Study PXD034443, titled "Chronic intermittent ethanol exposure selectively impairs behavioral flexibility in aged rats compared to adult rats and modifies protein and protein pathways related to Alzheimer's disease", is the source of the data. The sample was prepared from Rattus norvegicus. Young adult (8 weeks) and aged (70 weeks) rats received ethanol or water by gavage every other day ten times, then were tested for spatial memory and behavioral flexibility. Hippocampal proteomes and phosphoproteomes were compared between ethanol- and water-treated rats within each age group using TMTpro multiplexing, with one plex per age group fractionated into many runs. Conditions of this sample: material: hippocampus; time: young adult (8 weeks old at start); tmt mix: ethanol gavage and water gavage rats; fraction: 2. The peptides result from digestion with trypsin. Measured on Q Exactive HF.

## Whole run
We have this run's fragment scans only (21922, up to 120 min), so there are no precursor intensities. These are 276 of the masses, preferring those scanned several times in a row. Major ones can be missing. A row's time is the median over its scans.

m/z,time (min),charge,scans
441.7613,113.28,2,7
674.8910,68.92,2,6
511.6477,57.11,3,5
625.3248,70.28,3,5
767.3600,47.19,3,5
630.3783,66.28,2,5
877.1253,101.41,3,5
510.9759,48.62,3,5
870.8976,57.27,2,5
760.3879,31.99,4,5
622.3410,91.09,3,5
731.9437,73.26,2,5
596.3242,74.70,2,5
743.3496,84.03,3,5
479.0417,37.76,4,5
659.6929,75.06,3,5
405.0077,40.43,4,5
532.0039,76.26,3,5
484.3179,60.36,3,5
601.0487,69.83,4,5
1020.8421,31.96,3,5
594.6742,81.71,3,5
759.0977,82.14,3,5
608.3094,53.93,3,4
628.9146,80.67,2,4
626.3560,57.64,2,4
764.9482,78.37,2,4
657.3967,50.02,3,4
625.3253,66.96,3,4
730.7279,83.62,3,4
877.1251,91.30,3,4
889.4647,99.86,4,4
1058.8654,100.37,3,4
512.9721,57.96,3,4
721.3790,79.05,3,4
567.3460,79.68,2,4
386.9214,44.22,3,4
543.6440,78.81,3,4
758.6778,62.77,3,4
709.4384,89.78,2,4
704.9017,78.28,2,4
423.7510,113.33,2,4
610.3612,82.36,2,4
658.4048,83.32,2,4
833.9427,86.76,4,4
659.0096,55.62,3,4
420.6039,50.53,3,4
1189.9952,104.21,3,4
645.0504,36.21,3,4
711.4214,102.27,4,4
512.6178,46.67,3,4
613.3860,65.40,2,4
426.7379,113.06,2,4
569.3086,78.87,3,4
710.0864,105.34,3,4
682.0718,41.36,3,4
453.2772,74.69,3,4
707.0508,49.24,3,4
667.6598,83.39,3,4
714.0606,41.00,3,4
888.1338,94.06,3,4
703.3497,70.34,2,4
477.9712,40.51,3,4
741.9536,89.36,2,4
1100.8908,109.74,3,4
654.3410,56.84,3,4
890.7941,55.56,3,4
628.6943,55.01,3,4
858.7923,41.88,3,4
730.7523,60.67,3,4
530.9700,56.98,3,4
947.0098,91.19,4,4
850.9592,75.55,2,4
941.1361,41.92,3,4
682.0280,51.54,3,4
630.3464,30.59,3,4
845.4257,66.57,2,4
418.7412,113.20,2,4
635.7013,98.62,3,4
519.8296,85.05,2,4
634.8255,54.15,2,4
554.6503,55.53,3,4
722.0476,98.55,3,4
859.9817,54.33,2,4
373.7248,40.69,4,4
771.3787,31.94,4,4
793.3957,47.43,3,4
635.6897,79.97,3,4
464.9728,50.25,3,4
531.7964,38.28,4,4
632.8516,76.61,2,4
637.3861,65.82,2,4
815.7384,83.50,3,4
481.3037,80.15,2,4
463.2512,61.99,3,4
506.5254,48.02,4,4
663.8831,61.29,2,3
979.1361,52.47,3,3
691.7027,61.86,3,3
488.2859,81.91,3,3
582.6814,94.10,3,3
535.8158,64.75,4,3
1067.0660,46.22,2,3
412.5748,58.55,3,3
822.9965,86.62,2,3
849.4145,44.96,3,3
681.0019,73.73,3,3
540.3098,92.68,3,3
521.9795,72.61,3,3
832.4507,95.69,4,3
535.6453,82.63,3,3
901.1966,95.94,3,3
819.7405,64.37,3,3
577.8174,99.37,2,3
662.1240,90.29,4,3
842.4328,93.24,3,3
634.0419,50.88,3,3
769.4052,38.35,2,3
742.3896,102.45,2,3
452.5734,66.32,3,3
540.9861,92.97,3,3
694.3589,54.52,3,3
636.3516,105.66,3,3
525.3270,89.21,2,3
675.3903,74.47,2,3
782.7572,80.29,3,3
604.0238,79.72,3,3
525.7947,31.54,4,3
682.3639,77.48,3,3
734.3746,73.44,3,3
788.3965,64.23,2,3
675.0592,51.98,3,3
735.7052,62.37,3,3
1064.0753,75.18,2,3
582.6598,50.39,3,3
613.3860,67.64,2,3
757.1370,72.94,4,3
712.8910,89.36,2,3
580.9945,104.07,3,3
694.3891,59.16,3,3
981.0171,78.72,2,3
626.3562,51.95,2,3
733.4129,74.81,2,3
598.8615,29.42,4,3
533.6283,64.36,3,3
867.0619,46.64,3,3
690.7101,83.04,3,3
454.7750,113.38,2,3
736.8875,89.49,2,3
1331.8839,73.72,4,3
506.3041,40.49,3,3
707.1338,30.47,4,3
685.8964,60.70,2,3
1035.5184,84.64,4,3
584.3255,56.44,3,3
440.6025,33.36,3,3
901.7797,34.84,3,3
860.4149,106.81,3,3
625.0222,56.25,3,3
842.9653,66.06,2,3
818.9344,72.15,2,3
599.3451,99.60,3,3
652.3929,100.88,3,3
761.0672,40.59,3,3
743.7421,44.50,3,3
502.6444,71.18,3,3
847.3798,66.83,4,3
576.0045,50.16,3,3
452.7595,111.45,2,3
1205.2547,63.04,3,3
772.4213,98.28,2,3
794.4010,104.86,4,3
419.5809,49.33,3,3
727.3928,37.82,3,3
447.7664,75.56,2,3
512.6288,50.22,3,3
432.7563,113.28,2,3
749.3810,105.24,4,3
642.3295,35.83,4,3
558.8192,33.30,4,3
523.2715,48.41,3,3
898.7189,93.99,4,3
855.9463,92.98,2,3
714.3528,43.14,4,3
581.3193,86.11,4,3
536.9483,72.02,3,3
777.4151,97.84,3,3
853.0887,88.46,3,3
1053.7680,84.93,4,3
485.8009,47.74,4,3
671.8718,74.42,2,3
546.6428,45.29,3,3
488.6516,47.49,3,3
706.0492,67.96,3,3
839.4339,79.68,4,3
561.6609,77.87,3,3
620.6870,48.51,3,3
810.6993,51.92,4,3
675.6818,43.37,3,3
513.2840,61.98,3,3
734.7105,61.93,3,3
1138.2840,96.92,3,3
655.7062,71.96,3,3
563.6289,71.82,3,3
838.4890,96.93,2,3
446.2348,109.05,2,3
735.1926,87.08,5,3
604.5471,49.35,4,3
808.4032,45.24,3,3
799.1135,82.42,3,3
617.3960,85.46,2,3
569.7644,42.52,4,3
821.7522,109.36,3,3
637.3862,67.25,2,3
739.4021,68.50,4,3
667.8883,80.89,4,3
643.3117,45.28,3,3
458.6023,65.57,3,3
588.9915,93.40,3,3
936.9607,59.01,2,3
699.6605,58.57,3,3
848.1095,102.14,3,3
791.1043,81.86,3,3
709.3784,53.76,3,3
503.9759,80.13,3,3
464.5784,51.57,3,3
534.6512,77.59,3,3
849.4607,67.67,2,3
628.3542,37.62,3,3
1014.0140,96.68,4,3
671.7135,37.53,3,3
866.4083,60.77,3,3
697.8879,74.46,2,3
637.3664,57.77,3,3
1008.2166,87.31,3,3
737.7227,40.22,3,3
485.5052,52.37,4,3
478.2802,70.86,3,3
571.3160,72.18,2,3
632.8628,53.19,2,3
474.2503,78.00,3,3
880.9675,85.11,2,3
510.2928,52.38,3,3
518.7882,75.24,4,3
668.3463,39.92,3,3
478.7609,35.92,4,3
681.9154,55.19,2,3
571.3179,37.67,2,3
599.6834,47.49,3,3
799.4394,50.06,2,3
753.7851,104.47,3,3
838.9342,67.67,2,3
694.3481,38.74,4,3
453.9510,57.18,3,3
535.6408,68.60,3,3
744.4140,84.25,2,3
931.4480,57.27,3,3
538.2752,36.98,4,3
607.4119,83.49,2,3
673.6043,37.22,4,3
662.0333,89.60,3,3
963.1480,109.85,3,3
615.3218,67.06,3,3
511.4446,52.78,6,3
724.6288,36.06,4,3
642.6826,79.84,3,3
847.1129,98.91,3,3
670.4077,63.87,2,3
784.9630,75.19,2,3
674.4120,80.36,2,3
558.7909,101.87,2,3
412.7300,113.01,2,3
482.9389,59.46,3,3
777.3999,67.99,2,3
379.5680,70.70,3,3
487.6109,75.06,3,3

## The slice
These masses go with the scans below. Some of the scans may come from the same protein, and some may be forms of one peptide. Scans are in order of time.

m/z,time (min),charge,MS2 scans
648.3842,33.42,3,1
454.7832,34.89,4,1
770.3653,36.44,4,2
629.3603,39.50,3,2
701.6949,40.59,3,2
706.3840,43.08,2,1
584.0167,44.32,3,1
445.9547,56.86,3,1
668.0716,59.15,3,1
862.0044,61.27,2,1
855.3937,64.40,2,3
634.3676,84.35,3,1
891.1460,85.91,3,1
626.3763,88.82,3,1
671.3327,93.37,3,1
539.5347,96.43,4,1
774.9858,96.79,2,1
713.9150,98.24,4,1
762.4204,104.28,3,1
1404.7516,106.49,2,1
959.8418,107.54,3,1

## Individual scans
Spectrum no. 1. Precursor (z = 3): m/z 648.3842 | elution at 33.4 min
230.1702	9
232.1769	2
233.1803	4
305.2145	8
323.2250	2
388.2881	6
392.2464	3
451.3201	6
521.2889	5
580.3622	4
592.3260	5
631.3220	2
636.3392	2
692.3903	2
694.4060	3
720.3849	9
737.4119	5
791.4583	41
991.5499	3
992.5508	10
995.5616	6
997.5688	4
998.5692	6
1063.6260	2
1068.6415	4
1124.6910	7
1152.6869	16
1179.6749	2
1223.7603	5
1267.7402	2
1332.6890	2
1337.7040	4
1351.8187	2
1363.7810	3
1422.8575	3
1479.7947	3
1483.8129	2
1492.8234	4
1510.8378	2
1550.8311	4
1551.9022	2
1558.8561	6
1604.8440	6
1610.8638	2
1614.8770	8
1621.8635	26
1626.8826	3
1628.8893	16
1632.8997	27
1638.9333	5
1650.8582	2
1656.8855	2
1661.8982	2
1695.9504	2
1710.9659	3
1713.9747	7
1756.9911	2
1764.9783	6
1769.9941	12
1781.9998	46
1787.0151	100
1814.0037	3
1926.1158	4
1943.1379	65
Marked peaks: 451.3201 [y1+], 580.3622 [y2+], 694.4060 [y3+], 791.4583 [y4+], 1223.7603 [y5+], 1351.8187 [y6+], 1422.8575 [y7+], 1551.9022 [y8+], 392.2464 [b1+], 521.2889 [b2+], 592.3260 [b3+], 720.3849 [b4+], 1152.6869 [b5+], 1363.7810 [b7+], 1492.8234 [b8+], 692.3903 [a4+], 1124.6910 [a5+], 1943.1379 [precursor+], 305.2145 [cleaved tag]
Leading candidate: (+304.21)-SEAQK(+304.21)PNEK(+304.21) (prob. 99%)
From: Hypoxia up-regulated protein 1 (Hyou1, Q63617)

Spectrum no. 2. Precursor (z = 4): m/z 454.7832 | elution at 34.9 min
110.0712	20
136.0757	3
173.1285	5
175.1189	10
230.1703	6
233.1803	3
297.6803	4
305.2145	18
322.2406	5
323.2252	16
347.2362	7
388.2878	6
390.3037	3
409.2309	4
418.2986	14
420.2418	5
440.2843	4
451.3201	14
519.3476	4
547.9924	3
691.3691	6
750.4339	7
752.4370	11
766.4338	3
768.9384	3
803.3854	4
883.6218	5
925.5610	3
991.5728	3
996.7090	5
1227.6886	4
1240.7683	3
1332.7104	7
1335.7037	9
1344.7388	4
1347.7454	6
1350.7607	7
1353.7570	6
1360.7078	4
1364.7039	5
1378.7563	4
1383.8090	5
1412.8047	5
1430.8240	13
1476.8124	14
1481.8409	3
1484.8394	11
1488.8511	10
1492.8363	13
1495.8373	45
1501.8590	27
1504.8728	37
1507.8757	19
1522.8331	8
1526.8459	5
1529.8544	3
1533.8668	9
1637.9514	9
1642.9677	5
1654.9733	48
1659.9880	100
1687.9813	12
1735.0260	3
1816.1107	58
Marked peaks: 451.3201 [y1+], 883.6218 [y2+], 996.7090 [y3+], 1240.7683 [y5+], 420.2418 [b1+], 691.3691 [b3+], 803.3854 [b4-NH3+], 1816.1107 [precursor+], 305.2145 [cleaved tag]
Leading candidate: (+304.21)-DRDELK(+304.21)K(+304.21) (prob. 90%)
From: Solute carrier family 4 member 1 adaptor protein (Slc4a1ap, A0A8I6A1K0)

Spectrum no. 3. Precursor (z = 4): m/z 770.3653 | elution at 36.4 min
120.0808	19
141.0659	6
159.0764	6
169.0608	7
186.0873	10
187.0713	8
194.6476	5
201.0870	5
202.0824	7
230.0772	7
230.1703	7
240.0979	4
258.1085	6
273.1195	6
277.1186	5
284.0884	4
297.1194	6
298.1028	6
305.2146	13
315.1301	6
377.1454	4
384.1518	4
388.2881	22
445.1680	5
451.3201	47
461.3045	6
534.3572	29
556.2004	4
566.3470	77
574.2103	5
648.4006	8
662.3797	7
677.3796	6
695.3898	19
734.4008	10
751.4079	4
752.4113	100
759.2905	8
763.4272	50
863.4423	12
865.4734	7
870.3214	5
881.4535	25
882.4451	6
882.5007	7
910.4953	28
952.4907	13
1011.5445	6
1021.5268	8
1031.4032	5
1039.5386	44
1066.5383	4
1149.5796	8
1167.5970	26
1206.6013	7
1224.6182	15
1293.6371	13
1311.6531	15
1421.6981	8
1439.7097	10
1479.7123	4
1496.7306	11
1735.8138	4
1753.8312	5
Marked peaks: 451.3201 [y1+], 566.3470 [y2+], 695.3898 [y3+], 752.4113 [y4+], 881.4535 [y5+], 952.4907 [y6+], 1066.5383 [y7+], 534.3572 [b2+], 648.4006 [b3+], 763.4272 [b4+], 910.4953 [b5+], 1039.5386 [b6+], 1167.5970 [b7+], 1224.6182 [b8+], 1311.6531 [b9+], 1439.7097 [b10+], 1496.7306 [b11+], 1753.8312 [b13+], 677.3796 [y3-H2O+], 734.4008 [y4-H2O+], 863.4423 [y5-H2O+], 1021.5268 [b6-H2O+], 1149.5796 [b7-H2O+], 1206.6013 [b8-H2O+], 1293.6371 [b9-H2O+], 1421.6981 [b10-H2O+], 1479.7123 [b11-NH3+], 1735.8138 [b13-H2O+], 882.5007 [a5+], 1011.5445 [a6+], 159.0764 [internal EG-CO], 169.0608 [internal EG-H2O], 186.0873 [internal QG], 187.0713 [internal EG], 201.0870 [internal AE], 202.0824 [internal SN], 230.0772 [internal ND], 240.0979 [internal EQ-H2O], 258.1085 [internal EQ], 273.1195 [internal QGS], 277.1186 [internal FE], 297.1194 [internal EQG-H2O], 315.1301 [internal EQG], 377.1454 [internal NDF], 662.3797 [internal K(+304.21)ND], 120.0808 [Imm-F], 305.2146 [cleaved tag]
Leading candidate: TK(+304.21)NDFEQGSQGQEGDSNAEGEDK(+304.21) (prob. 99%)
From: SPARC-like protein 1 (Sparcl1, P24054)

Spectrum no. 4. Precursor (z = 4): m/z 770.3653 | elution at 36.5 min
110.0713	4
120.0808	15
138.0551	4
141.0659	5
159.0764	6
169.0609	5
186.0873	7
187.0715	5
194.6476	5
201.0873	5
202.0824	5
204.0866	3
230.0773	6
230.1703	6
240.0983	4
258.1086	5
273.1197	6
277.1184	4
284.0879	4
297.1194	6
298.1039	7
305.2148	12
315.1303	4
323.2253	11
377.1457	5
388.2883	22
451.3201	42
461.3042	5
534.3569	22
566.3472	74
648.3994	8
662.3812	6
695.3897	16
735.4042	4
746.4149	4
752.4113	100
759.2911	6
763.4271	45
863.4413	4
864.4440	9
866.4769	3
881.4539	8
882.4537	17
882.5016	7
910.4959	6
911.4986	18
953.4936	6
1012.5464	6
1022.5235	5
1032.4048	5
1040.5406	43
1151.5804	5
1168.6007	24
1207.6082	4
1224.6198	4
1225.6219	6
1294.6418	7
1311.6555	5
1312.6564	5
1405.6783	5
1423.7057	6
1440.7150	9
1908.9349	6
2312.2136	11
The same precursor as scan 3 and at about the same time. The peaks in common include that scan's b5+, b8+, b9+, y1+, y2+, y3+, y4+ and y5+.
Marked peaks: 451.3201 [y1+], 566.3472 [y2+], 695.3897 [y3+], 752.4113 [y4+], 881.4539 [y5+], 534.3569 [b2+], 648.3994 [b3+], 763.4271 [b4+], 910.4959 [b5+], 1224.6198 [b8+], 1311.6555 [b9+], 863.4413 [y5-H2O+], 882.5016 [a5+], 159.0764 [internal EG-CO], 169.0609 [internal EG-H2O], 186.0873 [internal QG], 187.0715 [internal EG], 201.0873 [internal AE], 202.0824 [internal SN], 230.0773 [internal ND], 240.0983 [internal EQ-H2O], 258.1086 [internal EQ], 273.1197 [internal QGS], 277.1184 [internal FE], 297.1194 [internal EQG-H2O], 315.1303 [internal EQG], 377.1457 [internal NDF], 662.3812 [internal K(+304.21)ND], 120.0808 [Imm-F], 305.2148 [cleaved tag], 1225.6219 [b8+ M+1], 1312.6564 [b9+ M+1]
Leading candidate: TK(+304.21)NDFEQGSQGQEGDSNAEGEDK(+304.21) (prob. 99%)
From: SPARC-like protein 1 (Sparcl1, P24054)

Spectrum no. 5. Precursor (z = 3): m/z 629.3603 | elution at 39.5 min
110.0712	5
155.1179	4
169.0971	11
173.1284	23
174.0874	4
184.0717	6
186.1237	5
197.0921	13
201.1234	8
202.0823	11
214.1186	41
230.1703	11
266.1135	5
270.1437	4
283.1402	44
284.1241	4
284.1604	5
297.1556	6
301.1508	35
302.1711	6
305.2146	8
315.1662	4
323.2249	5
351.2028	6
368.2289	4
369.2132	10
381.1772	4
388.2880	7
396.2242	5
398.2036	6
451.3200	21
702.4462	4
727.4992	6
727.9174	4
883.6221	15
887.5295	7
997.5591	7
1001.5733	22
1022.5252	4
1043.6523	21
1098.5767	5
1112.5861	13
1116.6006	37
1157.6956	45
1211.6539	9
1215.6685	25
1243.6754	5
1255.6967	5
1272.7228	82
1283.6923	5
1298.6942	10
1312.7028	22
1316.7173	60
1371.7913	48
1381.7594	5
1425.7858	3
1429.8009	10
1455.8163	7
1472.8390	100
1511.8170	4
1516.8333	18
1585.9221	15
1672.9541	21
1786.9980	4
Marked peaks: 451.3200 [y1+], 883.6221 [y2+], 1043.6523 [y3+], 1157.6956 [y4+], 1272.7228 [y5+], 1371.7913 [y6+], 1472.8390 [y7+], 1585.9221 [y8+], 1672.9541 [y9+], 1786.9980 [y10+], 214.1186 [b2+], 301.1508 [b3+], 1255.6967 [y5-NH3+], 1455.8163 [y7-NH3+], 727.9174 [y7-H2O++], 197.0921 [b2-NH3+], 283.1402 [b3-H2O+], 284.1241 [b3-NH3+], 396.2242 [b4-H2O+], 186.1237 [a2+], 173.1284 [internal SI-CO], 174.0874 [internal NS-CO], 184.0717 [internal NS-H2O], 201.1234 [internal SI], 202.0823 [internal NS], 284.1604 [internal SIT-H2O], 297.1556 [internal NSI-H2O], 302.1711 [internal SIT], 315.1662 [internal NSI], 305.2146 [cleaved tag]
Leading candidate: VNSITVDNC(+57.02)K(+304.21)K(+304.21) (prob. 99%)
From: Adenylyl cyclase-associated protein 2 (Cap2, P52481)

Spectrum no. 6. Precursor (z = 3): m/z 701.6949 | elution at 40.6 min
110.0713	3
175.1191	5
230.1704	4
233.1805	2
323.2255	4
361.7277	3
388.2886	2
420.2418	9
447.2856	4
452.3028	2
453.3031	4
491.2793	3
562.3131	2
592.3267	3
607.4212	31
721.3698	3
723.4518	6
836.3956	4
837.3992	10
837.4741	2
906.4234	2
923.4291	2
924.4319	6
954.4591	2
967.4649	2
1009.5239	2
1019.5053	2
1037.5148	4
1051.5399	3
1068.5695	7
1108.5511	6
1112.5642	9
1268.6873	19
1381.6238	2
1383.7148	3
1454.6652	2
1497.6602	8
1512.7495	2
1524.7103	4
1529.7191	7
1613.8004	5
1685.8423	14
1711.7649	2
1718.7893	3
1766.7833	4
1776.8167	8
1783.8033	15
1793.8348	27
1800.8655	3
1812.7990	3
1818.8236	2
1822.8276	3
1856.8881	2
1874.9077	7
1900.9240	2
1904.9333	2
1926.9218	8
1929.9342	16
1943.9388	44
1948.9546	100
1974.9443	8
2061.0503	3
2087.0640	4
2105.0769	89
Marked peaks: 175.1191 [y1+], 607.4212 [y2+], 361.7277 [y3++], 837.4741 [y4+], 420.2418 [b1+], 491.2793 [b2+], 592.3267 [b3+], 721.3698 [b4+], 836.3956 [b5+], 923.4291 [b6+], 1381.6238 [b10+]
Leading candidate: (+304.21)-DATEDSITEDDK(+304.21)R (prob. 90%)
From: Overexpressed in colon carcinoma 1 protein homolog (P0CD96)

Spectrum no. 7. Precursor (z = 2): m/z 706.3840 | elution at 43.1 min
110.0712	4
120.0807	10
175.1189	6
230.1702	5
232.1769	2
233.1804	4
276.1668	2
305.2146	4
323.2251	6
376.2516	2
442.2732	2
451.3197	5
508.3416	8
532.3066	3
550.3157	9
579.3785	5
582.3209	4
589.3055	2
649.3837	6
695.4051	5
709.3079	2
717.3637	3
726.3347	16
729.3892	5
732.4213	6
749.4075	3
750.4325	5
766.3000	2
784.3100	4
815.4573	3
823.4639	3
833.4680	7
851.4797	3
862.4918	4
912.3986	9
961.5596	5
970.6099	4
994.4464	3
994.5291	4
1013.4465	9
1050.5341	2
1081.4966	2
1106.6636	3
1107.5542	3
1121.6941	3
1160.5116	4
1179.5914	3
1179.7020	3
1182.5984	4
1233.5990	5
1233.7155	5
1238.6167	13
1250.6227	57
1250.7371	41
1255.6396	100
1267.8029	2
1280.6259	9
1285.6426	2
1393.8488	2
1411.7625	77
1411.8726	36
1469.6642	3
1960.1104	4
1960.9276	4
Marked peaks: 175.1189 [y1+], 589.3055 [y6+], 717.3637 [y7+], 1050.5341 [y10+], 582.3209 [b3+], 695.4051 [b4+], 823.4639 [b5+], 994.5291 [b7+], 1411.7625 [precursor+], 305.2146 [cleaved tag]
Leading candidate: (+304.21)-GGYLQGNVSGR (prob. 90%)
From: Solute carrier family 7 member 11 (Slc7a11, A0ABK0LY33)

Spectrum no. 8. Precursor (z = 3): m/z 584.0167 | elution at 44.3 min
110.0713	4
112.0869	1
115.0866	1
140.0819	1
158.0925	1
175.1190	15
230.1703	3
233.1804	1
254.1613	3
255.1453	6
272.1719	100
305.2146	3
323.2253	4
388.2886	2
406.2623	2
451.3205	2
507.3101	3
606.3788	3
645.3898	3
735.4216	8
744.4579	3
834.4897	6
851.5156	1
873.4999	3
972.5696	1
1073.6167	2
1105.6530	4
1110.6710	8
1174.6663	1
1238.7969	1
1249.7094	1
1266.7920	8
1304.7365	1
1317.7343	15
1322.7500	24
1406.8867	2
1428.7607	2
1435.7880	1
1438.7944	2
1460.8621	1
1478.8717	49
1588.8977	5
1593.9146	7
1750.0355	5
Marked peaks: 175.1190 [y1+], 272.1719 [y2+], 406.2623 [b1+], 507.3101 [b2+], 606.3788 [b3+], 735.4216 [b4+], 834.4897 [b5+], 1266.7920 [b6+], 1478.8717 [b8+], 158.0925 [y1-NH3+], 254.1613 [y2-H2O+], 255.1453 [y2-NH3+], 1460.8621 [b8-H2O+], 1238.7969 [a6+], 1750.0355 [precursor+], 645.3898 [internal K(+304.21)PD], 744.4579 [internal VK(+304.21)PD], 112.0869 [Imm-R-NH3], 305.2146 [cleaved tag]
Leading candidate: (+304.21)-TTVEVK(+304.21)PDPR (prob. 99%)
From: KIAA0319 like (Kiaa0319l, A0A8I6APE1)

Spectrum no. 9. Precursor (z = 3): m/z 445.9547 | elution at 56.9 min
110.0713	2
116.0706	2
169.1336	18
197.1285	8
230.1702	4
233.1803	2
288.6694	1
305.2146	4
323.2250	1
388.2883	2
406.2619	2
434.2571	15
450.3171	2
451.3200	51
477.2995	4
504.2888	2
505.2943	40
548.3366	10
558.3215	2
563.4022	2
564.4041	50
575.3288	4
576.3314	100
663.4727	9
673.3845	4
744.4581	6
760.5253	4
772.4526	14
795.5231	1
Marked peaks: 451.3200 [y1+], 564.4041 [y2+], 663.4727 [y3+], 760.5253 [y4+], 434.2571 [b1+], 505.2943 [b2+], 576.3314 [b3+], 673.3845 [b4+], 772.4526 [b5+], 558.3215 [b3-H2O+], 406.2619 [a1+], 477.2995 [a2+], 548.3366 [a3+], 744.4581 [a5+], 169.1336 [internal PV-CO], 197.1285 [internal PV], 305.2146 [cleaved tag]
Leading candidate: (+304.21)-EAAPVIK(+304.21) (prob. 99%)
From: ATP-dependent (S)-NAD(P)H-hydrate dehydratase (Naxd, D4AAT7)

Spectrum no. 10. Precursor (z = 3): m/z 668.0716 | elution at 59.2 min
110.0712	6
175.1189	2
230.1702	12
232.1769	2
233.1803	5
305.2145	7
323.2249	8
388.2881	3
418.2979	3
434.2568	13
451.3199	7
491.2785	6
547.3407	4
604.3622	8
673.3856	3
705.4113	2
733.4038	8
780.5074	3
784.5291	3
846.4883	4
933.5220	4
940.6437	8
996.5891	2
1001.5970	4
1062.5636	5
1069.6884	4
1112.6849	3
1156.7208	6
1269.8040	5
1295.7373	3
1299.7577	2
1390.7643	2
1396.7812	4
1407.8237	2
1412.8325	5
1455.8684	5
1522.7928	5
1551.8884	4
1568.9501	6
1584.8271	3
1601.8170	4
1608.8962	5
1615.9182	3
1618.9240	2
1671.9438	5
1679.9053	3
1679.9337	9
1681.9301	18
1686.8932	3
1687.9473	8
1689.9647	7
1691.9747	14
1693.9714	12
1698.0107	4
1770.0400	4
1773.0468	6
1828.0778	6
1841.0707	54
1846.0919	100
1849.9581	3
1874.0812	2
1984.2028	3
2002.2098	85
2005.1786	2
Marked peaks: 451.3199 [y1+], 940.6437 [y3+], 1069.6884 [y4+], 1156.7208 [y5+], 1269.8040 [y6+], 1455.8684 [y8+], 1568.9501 [y9+], 434.2568 [b1+], 547.3407 [b2+], 604.3622 [b3+], 733.4038 [b4+], 846.4883 [b5+], 933.5220 [b6+], 1062.5636 [b7+], 1551.8884 [b9+], 705.4113 [a4+], 1001.5970 [precursor++], 2002.2098 [precursor+], 305.2145 [cleaved tag]
Leading candidate: (+304.21)-ELGELSEGK(+304.21)K(+304.21) (prob. 99%)
From: 15-oxoprostaglandin 13-reductase (Ptgr3, D4A264)

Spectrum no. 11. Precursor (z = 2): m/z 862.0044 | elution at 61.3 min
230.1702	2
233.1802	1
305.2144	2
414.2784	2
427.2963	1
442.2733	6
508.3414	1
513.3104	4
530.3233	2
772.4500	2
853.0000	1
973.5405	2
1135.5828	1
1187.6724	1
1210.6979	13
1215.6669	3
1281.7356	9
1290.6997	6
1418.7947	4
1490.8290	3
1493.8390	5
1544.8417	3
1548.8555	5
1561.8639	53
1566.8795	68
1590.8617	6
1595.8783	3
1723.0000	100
Marked peaks: 508.3414 [y2+], 1210.6979 [y8+], 1281.7356 [y9+], 442.2733 [b1+], 513.3104 [b2+], 973.5405 [b6+], 1215.6669 [b8+], 414.2784 [a1+], 1187.6724 [a8+], 853.0000 [precursor-H2O++], 1723.0000 [precursor+], 305.2144 [cleaved tag]
Leading candidate: (+304.21)-HAPVLELEGK(+304.21) plus a sodium ion in place of a proton (+21.982 Da), site not determined (prob. 40%); alternatively none of these (prob. 60%)
From: Adenylyl cyclase-associated protein 2 (Cap2, P52481), if the peptide is right

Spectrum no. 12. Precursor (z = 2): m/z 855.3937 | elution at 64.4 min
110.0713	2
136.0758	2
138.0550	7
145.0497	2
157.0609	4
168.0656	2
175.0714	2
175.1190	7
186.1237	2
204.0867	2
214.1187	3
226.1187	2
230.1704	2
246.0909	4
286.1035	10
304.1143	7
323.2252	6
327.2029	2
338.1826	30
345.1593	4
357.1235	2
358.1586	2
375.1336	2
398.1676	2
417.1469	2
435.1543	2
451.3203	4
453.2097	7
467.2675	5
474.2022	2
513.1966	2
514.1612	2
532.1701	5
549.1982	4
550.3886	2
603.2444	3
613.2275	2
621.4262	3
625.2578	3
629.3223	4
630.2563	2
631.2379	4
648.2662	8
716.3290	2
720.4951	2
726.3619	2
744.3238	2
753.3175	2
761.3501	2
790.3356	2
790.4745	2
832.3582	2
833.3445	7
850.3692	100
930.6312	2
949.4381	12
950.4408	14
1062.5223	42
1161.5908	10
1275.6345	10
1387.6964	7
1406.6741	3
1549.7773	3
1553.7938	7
Marked peaks: 175.1190 [y1+], 338.1826 [y2+], 453.2097 [y3+], 625.2578 [y5+], 753.3175 [y6+], 850.3692 [y7+], 949.4381 [y8+], 1062.5223 [y9+], 1161.5908 [y10+], 1275.6345 [y11+], 1406.6741 [y12+], 175.0714 [b2+], 304.1143 [b3+], 435.1543 [b4+], 549.1982 [b5+], 648.2662 [b6+], 761.3501 [b7+], 832.3582 [y7-H2O+], 833.3445 [y7-NH3+], 157.0609 [b2-H2O+], 286.1035 [b3-H2O+], 417.1469 [b4-H2O+], 532.1701 [b5-NH3+], 630.2563 [b6-H2O+], 631.2379 [b6-NH3+], 744.3238 [b7-NH3+], 186.1237 [internal NV-CO], 214.1187 [internal NV], 226.1187 [internal PQ], 246.0909 [internal MN], 327.2029 [internal NVL], 345.1593 [internal MNV], 357.1235 [internal EMN-H2O], 375.1336 [internal EMN], 398.1676 [internal PQGD], 474.2022 [internal EMNV], 513.1966 [internal PQGDD], 136.0758 [Imm-Y], 950.4408 [y8+ M+1]
Leading candidate: SSEMNVLVPQGDDYR (prob. 99%)
From: Adenylyl cyclase-associated protein 2 (Cap2, P52481)

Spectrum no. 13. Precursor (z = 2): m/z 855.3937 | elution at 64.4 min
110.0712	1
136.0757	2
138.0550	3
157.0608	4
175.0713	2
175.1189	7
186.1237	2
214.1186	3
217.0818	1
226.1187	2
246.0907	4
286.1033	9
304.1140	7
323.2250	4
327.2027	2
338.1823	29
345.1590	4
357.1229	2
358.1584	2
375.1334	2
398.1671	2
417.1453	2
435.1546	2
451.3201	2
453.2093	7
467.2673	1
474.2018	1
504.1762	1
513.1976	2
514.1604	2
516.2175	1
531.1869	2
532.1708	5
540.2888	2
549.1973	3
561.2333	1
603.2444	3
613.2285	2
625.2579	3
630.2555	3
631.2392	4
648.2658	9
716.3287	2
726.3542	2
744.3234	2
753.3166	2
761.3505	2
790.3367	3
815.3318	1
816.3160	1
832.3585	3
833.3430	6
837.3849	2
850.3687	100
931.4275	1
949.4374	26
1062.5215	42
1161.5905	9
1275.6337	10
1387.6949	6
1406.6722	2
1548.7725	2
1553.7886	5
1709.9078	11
The same precursor as scan 12 and at about the same time. The peaks in common include that scan's y5+, y6+, y7+, y8+, y9+, y10+, y11+ and y12+.
Marked peaks: 175.1189 [y1+], 338.1823 [y2+], 453.2093 [y3+], 625.2579 [y5+], 753.3166 [y6+], 850.3687 [y7+], 949.4374 [y8+], 1062.5215 [y9+], 1161.5905 [y10+], 1275.6337 [y11+], 1406.6722 [y12+], 175.0713 [b2+], 304.1140 [b3+], 435.1546 [b4+], 549.1973 [b5+], 648.2658 [b6+], 761.3505 [b7+], 832.3585 [y7-H2O+], 833.3430 [y7-NH3+], 931.4275 [y8-H2O+], 157.0608 [b2-H2O+], 286.1033 [b3-H2O+], 417.1453 [b4-H2O+], 531.1869 [b5-H2O+], 532.1708 [b5-NH3+], 630.2555 [b6-H2O+], 631.2392 [b6-NH3+], 744.3234 [b7-NH3+], 186.1237 [internal NV-CO], 214.1186 [internal NV], 217.0818 [internal SE], 226.1187 [internal PQ], 246.0907 [internal MN], 327.2027 [internal NVL], 345.1590 [internal MNV], 357.1229 [internal EMN-H2O], 375.1334 [internal EMN], 398.1671 [internal PQGD], 474.2018 [internal EMNV], 513.1976 [internal PQGDD], 136.0757 [Imm-Y]
Leading candidate: SSEMNVLVPQGDDYR (prob. 99%)
From: Adenylyl cyclase-associated protein 2 (Cap2, P52481)

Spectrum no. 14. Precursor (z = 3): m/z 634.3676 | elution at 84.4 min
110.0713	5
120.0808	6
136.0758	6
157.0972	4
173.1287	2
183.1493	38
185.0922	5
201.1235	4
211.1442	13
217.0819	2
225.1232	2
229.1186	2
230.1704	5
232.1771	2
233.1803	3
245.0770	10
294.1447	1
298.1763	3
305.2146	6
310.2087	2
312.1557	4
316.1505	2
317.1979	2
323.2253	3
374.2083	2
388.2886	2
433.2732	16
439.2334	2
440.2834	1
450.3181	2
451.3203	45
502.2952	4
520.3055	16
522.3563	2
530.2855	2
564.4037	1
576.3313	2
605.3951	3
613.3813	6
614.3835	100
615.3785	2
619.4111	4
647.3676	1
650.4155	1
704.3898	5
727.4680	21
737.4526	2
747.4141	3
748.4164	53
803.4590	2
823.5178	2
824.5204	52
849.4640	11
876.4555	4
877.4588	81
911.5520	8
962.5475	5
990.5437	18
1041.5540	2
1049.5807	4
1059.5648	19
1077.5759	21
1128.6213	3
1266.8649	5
Marked peaks: 451.3203 [y1+], 614.3835 [y2+], 727.4680 [y3+], 824.5204 [y4+], 911.5520 [y5+], 433.2732 [b1+], 520.3055 [b2+], 748.4164 [b4+], 877.4588 [b5+], 990.5437 [b6+], 1077.5759 [b7+], 502.2952 [b2-H2O+], 615.3785 [b3-H2O+], 1059.5648 [b7-H2O+], 605.3951 [a3+], 849.4640 [a5+], 962.5475 [a6+], 1049.5807 [a7+], 157.0972 [internal SP-CO], 173.1287 [internal SL-CO], 183.1493 [internal PI-CO], 185.0922 [internal SP], 201.1235 [internal SL], 211.1442 [internal PI], 217.0819 [internal DE-CO], 229.1186 [internal LD], 245.0770 [internal DE], 298.1763 [internal LSP], 316.1505 [internal SLD], 374.2083 [internal PIY], 136.0758 [Imm-Y], 305.2146 [cleaved tag]
Leading candidate: (+304.21)-QSLDELSPIYK(+304.21) (prob. 99%)
From: DIRAS family GTPase 1 (Diras1, D4A304)

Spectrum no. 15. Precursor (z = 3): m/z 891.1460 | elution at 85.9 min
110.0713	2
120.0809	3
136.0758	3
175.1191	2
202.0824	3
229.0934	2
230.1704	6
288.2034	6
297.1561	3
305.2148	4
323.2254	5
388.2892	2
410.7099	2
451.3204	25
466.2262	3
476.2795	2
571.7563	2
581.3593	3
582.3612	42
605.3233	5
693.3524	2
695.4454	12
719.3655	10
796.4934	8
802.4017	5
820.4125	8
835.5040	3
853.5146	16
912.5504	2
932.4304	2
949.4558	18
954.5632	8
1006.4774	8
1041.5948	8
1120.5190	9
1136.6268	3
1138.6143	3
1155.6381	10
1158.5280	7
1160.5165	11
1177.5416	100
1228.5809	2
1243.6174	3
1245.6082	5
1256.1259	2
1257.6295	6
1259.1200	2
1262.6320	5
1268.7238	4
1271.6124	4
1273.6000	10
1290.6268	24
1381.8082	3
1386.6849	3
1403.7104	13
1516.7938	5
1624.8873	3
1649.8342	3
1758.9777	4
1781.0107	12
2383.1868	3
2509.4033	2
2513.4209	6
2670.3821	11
Marked peaks: 451.3204 [y1+], 582.3612 [y2+], 695.4454 [y3+], 796.4934 [y4+], 853.5146 [y5+], 954.5632 [y6+], 1041.5948 [y7+], 1155.6381 [y8+], 1268.7238 [y9+], 1381.8082 [y10+], 476.2795 [b2+], 605.3233 [b3+], 719.3655 [b4+], 820.4125 [b5+], 949.4558 [b6+], 1006.4774 [b7+], 1120.5190 [b8+], 1177.5416 [b9+], 1290.6268 [b10+], 1403.7104 [b11+], 1516.7938 [b12+], 835.5040 [y5-H2O+], 1138.6143 [y8-NH3+], 802.4017 [b5-H2O+], 932.4304 [b6-NH3+], 1160.5165 [b9-NH3+], 1273.6000 [b10-NH3+], 1386.6849 [b11-NH3+], 1262.6320 [a10+], 202.0824 [internal NS], 229.0934 [internal GNG], 305.2148 [cleaved tag]
Leading candidate: (+304.21)-GNENTEGNGLLLNSTGTIMK(+304.21) (prob. 99%)
From: Zinc finger FYVE domain-containing protein (Zfyve9, A6JYW0)

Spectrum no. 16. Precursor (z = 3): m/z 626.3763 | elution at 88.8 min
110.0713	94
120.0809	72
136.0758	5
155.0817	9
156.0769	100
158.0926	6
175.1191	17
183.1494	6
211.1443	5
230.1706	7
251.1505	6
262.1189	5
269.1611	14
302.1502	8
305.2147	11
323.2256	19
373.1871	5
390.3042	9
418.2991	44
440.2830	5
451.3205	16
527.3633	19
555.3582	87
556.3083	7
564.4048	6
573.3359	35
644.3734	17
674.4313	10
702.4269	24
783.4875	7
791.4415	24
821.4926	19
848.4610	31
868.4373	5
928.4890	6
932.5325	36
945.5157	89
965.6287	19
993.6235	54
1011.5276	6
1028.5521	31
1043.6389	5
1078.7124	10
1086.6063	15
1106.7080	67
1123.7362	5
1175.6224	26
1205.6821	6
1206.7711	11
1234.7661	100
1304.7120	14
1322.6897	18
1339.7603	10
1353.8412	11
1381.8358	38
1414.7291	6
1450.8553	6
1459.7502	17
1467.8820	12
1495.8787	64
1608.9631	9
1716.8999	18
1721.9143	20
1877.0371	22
Marked peaks: none
Leading candidate: unidentified

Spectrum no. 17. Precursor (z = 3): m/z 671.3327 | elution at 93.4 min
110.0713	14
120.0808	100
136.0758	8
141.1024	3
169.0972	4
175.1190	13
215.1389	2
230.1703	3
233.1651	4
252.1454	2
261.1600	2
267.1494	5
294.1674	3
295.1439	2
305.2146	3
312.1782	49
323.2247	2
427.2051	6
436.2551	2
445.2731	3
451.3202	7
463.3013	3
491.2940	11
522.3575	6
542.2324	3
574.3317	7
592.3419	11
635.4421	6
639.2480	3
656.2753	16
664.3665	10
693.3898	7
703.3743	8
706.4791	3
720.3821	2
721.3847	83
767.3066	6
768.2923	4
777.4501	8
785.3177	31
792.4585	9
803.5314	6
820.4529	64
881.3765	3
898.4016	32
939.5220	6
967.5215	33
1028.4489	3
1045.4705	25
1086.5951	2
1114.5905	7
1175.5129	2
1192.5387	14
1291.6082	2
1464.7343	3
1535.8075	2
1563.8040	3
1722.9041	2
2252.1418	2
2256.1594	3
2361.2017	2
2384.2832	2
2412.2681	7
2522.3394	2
Marked peaks: 175.1190 [y1+], 312.1782 [y2+], 427.2051 [y3+], 542.2324 [y4+], 656.2753 [y5+], 785.3177 [y6+], 898.4016 [y7+], 1045.4705 [y8+], 1192.5387 [y9+], 1291.6082 [y10+], 491.2940 [b1+], 592.3419 [b2+], 721.3847 [b3+], 820.4529 [b4+], 967.5215 [b5+], 1114.5905 [b6+], 294.1674 [y2-H2O+], 639.2480 [y5-NH3+], 767.3066 [y6-H2O+], 768.2923 [y6-NH3+], 881.3765 [y7-NH3+], 1028.4489 [y8-NH3+], 1175.5129 [y9-NH3+], 574.3317 [b2-H2O+], 703.3743 [b3-H2O+], 463.3013 [a1+], 693.3898 [a3+], 792.4585 [a4+], 939.5220 [a5+], 1086.5951 [a6+], 233.1651 [internal FL-CO], 261.1600 [internal FL], 267.1494 [internal FF-CO], 295.1439 [internal FF], 110.0713 [Imm-H], 120.0808 [Imm-F], 305.2146 [cleaved tag]
Leading candidate: (+304.21)-WTEVFFLENDDHR (prob. 99%)
From: Zinc finger FYVE domain-containing protein (Zfyve9, A6JYW0)

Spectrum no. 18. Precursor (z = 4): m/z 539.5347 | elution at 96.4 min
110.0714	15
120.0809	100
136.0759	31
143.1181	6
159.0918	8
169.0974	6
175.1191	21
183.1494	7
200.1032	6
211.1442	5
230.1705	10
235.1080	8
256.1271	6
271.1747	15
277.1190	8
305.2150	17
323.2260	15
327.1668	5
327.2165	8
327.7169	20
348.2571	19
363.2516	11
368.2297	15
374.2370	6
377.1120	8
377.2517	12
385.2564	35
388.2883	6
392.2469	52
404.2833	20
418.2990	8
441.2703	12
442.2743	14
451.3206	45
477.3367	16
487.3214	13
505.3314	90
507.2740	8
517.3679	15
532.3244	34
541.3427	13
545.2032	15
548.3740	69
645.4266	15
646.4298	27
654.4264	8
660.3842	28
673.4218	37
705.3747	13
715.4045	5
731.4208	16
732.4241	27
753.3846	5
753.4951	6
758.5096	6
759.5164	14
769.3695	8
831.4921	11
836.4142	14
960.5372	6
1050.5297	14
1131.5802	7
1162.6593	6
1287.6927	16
Marked peaks: 175.1191 [y1+], 385.2564 [y3+], 532.3244 [y4+], 660.3842 [y5+], 731.4208 [y6+], 392.2469 [b1+], 505.3314 [b2+], 673.4218 [b4+], 271.1747 [y2-NH3+], 368.2297 [y3-NH3+], 487.3214 [b2-H2O+], 477.3367 [a2+], 645.4266 [a4+], 169.0974 [internal PA], 183.1494 [internal IP-CO], 200.1032 [internal AQ], 211.1442 [internal IP], 277.1190 [internal FE], 377.1120 [internal C(+57.02)TD], 545.2032 [internal PAC(+57.02)TD], 120.0809 [Imm-F], 305.2150 [cleaved tag]
Leading candidate: (+304.21)-SIPAC(+57.02)TDFEVAQFPLR (prob. 99%)
From: SPARC-like protein 1 (Sparcl1, P24054)

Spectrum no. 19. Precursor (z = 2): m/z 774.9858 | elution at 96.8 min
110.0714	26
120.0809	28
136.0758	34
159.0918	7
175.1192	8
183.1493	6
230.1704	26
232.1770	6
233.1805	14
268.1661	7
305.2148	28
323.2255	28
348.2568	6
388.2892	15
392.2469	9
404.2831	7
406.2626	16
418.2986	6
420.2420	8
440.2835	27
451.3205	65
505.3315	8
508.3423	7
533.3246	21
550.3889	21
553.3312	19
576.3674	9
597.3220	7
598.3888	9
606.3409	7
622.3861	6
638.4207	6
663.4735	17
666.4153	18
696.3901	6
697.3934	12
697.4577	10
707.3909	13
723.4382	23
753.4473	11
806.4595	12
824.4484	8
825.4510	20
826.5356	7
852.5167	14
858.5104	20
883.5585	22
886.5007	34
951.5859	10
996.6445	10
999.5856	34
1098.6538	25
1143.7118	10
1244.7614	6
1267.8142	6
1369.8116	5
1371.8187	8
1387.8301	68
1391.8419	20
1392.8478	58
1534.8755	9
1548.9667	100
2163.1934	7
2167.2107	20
Marked peaks: 451.3205 [y1+], 550.3889 [y2+], 663.4735 [y3+], 826.5356 [y4+], 883.5585 [y5+], 996.6445 [y6+], 1143.7118 [y7+], 406.2626 [b1+], 553.3312 [b2+], 666.4153 [b3+], 723.4382 [b4+], 886.5007 [b5+], 999.5856 [b6+], 1098.6538 [b7+], 638.4207 [a3+], 858.5104 [a5+], 1548.9667 [precursor+], 120.0809 [Imm-F], 136.0758 [Imm-Y], 305.2148 [cleaved tag]
Leading candidate: (+304.21)-TFLGYLVK(+304.21) (prob. 99%)
From: Ectopic P-granules 5 autophagy tethering factor (Epg5, A0A0G2JZ84)

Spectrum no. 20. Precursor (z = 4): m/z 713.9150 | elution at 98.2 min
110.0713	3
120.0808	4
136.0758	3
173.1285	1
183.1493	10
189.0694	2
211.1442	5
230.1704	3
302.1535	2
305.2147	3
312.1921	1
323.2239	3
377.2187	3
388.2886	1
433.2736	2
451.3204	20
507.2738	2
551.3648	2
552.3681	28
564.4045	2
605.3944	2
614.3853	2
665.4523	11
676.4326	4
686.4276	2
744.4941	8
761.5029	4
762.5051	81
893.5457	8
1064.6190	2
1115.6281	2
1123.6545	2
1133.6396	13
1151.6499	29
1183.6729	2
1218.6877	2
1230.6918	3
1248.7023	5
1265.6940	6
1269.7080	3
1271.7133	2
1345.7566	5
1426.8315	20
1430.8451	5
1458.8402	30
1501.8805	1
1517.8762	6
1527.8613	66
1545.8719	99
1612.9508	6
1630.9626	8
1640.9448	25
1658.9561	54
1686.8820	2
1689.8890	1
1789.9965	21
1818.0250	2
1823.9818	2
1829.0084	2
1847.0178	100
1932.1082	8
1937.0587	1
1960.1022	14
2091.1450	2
Marked peaks: 451.3204 [y1+], 552.3681 [y2+], 665.4523 [y3+], 762.5051 [y4+], 893.5457 [y5+], 433.2736 [b2+], 686.4276 [b4+], 1064.6190 [b8+], 1151.6499 [b9+], 1248.7023 [b10+], 1345.7566 [b11+], 1458.8402 [b12+], 1545.8719 [b13+], 1658.9561 [b14+], 1789.9965 [b15+], 1847.0178 [b16+], 1960.1022 [b17+], 2091.1450 [b18+], 744.4941 [y4-H2O+], 1133.6396 [b9-H2O+], 1230.6918 [b10-H2O+], 1527.8613 [b13-H2O+], 1640.9448 [b14-H2O+], 1829.0084 [b16-H2O+], 1123.6545 [a9+], 1430.8451 [a12+], 1517.8762 [a13+], 1630.9626 [a14+], 1932.1082 [a17+], 1426.8315 [precursor++], 183.1493 [internal PL-CO], 189.0694 [internal MG], 211.1442 [internal PL], 302.1535 [internal IMG], 312.1921 [internal PLT], 305.2147 [cleaved tag]
Leading candidate: (+304.21)-GAPRPPPSSPPLSIMGLMPLTK(+304.21) (prob. 99%)
From: Gamma-aminobutyric acid type B receptor subunit 2 (Gabbr2, O88871)

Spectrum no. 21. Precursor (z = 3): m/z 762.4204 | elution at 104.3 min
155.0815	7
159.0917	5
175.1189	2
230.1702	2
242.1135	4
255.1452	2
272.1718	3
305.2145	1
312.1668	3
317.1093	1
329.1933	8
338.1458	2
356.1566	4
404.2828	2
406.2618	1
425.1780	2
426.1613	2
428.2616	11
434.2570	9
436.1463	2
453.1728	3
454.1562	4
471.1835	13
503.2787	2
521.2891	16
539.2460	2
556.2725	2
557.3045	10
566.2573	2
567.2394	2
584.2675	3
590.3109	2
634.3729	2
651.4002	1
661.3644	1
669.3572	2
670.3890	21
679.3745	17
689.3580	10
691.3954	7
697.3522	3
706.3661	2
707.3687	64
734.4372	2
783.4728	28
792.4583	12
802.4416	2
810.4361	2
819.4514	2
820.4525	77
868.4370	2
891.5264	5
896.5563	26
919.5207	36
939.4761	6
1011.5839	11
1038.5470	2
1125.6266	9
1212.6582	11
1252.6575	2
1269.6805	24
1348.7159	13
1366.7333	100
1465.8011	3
Marked peaks: 175.1189 [y1+], 272.1718 [y2+], 329.1933 [y3+], 428.2616 [y4+], 557.3045 [y5+], 670.3890 [y6+], 783.4728 [y7+], 896.5563 [y8+], 1011.5839 [y9+], 1125.6266 [y10+], 1212.6582 [y11+], 1269.6805 [y12+], 1366.7333 [y13+], 1465.8011 [y14+], 434.2570 [b1+], 521.2891 [b2+], 707.3687 [b3+], 820.4525 [b4+], 919.5207 [b5+], 255.1452 [y2-NH3+], 312.1668 [y3-NH3+], 1252.6575 [y12-NH3+], 1348.7159 [y13-H2O+], 503.2787 [b2-H2O+], 689.3580 [b3-H2O+], 802.4416 [b4-H2O+], 406.2618 [a1+], 679.3745 [a3+], 792.4583 [a4+], 891.5264 [a5+], 155.0815 [internal PG], 242.1135 [internal PGS], 317.1093 [internal SND], 356.1566 [internal PGSN], 471.1835 [internal PGSND], 584.2675 [internal PGSNDL], 159.0917 [Imm-W], 305.2145 [cleaved tag]
Leading candidate: (+304.21)-ESWLVPGSNDLLLEVGPR (prob. 99%)
From: Phosphoribosylformylglycinamidine synthase (Pfas, D4AB17)

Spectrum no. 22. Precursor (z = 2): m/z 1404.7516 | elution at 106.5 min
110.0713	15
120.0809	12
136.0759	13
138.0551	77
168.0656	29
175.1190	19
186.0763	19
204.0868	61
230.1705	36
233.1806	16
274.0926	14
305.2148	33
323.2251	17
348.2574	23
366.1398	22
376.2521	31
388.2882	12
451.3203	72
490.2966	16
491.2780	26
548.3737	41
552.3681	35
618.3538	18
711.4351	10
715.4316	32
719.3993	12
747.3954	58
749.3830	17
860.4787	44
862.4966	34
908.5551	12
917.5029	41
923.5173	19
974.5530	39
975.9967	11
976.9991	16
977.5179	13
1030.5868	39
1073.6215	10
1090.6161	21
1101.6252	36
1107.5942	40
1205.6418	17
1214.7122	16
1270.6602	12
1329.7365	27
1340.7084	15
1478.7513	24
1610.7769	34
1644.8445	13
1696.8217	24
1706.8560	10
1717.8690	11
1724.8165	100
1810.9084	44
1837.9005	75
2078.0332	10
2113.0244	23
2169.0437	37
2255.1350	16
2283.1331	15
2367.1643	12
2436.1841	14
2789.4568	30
Marked peaks: 451.3203 [y1+], 552.3681 [y2+], 715.4316 [y3+], 862.4966 [y4+], 977.5179 [y5+], 1090.6161 [y6+], 1205.6418 [y7+], 1478.7513 [y9+], 1706.8560 [y11+], 376.2521 [b1+], 490.2966 [b2+], 618.3538 [b3+], 747.3954 [b4+], 860.4787 [b5+], 917.5029 [b6+], 1030.5868 [b7+], 1101.6252 [b8+], 1214.7122 [b9+], 1329.7365 [b10+], 1717.8690 [b13+], 348.2574 [a1+], 719.3993 [a4+], 120.0809 [Imm-F], 136.0759 [Imm-Y], 305.2148 [cleaved tag]
Leading candidate: (+304.21)-ANQELGLALDSWDLDFYTK(+304.21) selected as M+1 (prob. 90%)
From: Phosphoribosylformylglycinamidine synthase (Pfas, D4AB17)

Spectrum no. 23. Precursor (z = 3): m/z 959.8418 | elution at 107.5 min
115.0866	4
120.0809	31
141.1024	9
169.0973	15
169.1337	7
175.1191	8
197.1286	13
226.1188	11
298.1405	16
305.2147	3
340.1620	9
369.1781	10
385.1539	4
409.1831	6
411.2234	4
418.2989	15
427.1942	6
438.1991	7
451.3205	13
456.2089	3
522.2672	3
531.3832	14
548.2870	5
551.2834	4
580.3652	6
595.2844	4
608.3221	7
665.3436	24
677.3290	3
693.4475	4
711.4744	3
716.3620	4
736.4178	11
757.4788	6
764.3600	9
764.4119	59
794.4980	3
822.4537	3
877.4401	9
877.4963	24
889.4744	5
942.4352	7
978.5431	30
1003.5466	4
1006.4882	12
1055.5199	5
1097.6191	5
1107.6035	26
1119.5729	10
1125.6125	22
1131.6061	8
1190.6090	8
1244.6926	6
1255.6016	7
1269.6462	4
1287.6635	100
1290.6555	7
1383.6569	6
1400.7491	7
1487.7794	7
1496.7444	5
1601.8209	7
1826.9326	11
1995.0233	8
Marked peaks: 451.3205 [y1+], 580.3652 [y2+], 693.4475 [y3+], 794.4980 [y4+], 418.2989 [b1+], 531.3832 [b2+], 757.4788 [b4+], 1003.5466 [b6+], 1131.6061 [b7+], 1244.6926 [b8+], 120.0809 [Imm-F], 305.2147 [cleaved tag]
Leading candidate: (+304.21)-LIPEMDQIFTDVEM(+15.99)TTLEK(+304.21) (prob. 99%)
From: Hypoxia up-regulated protein 1 (Hyou1, Q63617)

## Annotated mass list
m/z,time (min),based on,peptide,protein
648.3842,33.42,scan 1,(+304.21)-SEAQK(+304.21)PNEK(+304.21),Hyou1
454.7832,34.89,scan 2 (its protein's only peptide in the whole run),(+304.21)-DRDELK(+304.21)K(+304.21),Slc4a1ap (rests on one peptide)
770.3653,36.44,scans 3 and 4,TK(+304.21)NDFEQGSQGQEGDSNAEGEDK(+304.21),Sparcl1
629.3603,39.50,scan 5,VNSITVDNC(+57.02)K(+304.21)K(+304.21),Cap2
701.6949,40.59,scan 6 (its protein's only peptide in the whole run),(+304.21)-DATEDSITEDDK(+304.21)R,Overexpressed in colon carcinoma 1 protein homolog (P0CD96) (rests on one peptide)
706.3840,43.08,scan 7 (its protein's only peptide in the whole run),(+304.21)-GGYLQGNVSGR,Slc7a11 (rests on one peptide)
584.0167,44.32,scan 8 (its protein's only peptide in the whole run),(+304.21)-TTVEVK(+304.21)PDPR,KIAA0319 like (A0A8I6APE1) (rests on one peptide)
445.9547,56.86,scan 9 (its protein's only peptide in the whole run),(+304.21)-EAAPVIK(+304.21),Naxd (rests on one peptide)
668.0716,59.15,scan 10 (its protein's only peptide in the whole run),(+304.21)-ELGELSEGK(+304.21)K(+304.21),Ptgr3 (rests on one peptide)
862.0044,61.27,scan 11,"(+304.21)-HAPVLELEGK(+304.21) and a sodium ion in place of a proton (+21.982 Da), position not fixed by the fragments (only a guess)","Cap2, if the peptide is right"
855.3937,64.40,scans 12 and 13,SSEMNVLVPQGDDYR,Cap2
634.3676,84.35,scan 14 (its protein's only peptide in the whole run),(+304.21)-QSLDELSPIYK(+304.21),Diras1 (rests on one peptide)
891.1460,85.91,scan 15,(+304.21)-GNENTEGNGLLLNSTGTIMK(+304.21),Zfyve9
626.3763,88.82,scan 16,unknown,-
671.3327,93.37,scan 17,(+304.21)-WTEVFFLENDDHR,Zfyve9
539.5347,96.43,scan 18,(+304.21)-SIPAC(+57.02)TDFEVAQFPLR,Sparcl1
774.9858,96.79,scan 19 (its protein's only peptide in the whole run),(+304.21)-TFLGYLVK(+304.21),Epg5 (rests on one peptide)
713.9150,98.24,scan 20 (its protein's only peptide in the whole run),(+304.21)-GAPRPPPSSPPLSIMGLMPLTK(+304.21),Gabbr2 (rests on one peptide)
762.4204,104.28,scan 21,(+304.21)-ESWLVPGSNDLLLEVGPR,Pfas
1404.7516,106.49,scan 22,(+304.21)-ANQELGLALDSWDLDFYTK(+304.21) selected as M+1,Pfas
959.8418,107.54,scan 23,(+304.21)-LIPEMDQIFTDVEM(+15.99)TTLEK(+304.21),Hyou1

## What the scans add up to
- Scans 1 and 23: 2 peptides of Hypoxia up-regulated protein 1 (Hyou1, Q63617). These scans cover residues 661-669 and 841-859 of its 999 residues.
- Scans 3, 4 and 18: 2 peptides of SPARC-like protein 1 (Sparcl1, P24054). These scans cover residues 244-266 and 481-496 of its 634 residues.
- Scans 5, 12 and 13: 2 peptides of Adenylyl cyclase-associated protein 2 (Cap2, P52481). These scans cover residues 370-380 and 437-451 of its 477 residues. Scan 11 may belong here too.
- Scans 15 and 17: 2 peptides of Zinc finger FYVE domain-containing protein (Zfyve9, A6JYW0). These scans cover residues 498-517 and 1284-1296 of its 1398 residues.
- Scans 21 and 22: 2 peptides of Phosphoribosylformylglycinamidine synthase (Pfas, D4AB17). These scans cover residues 76-93 and 187-205 of its 1337 residues.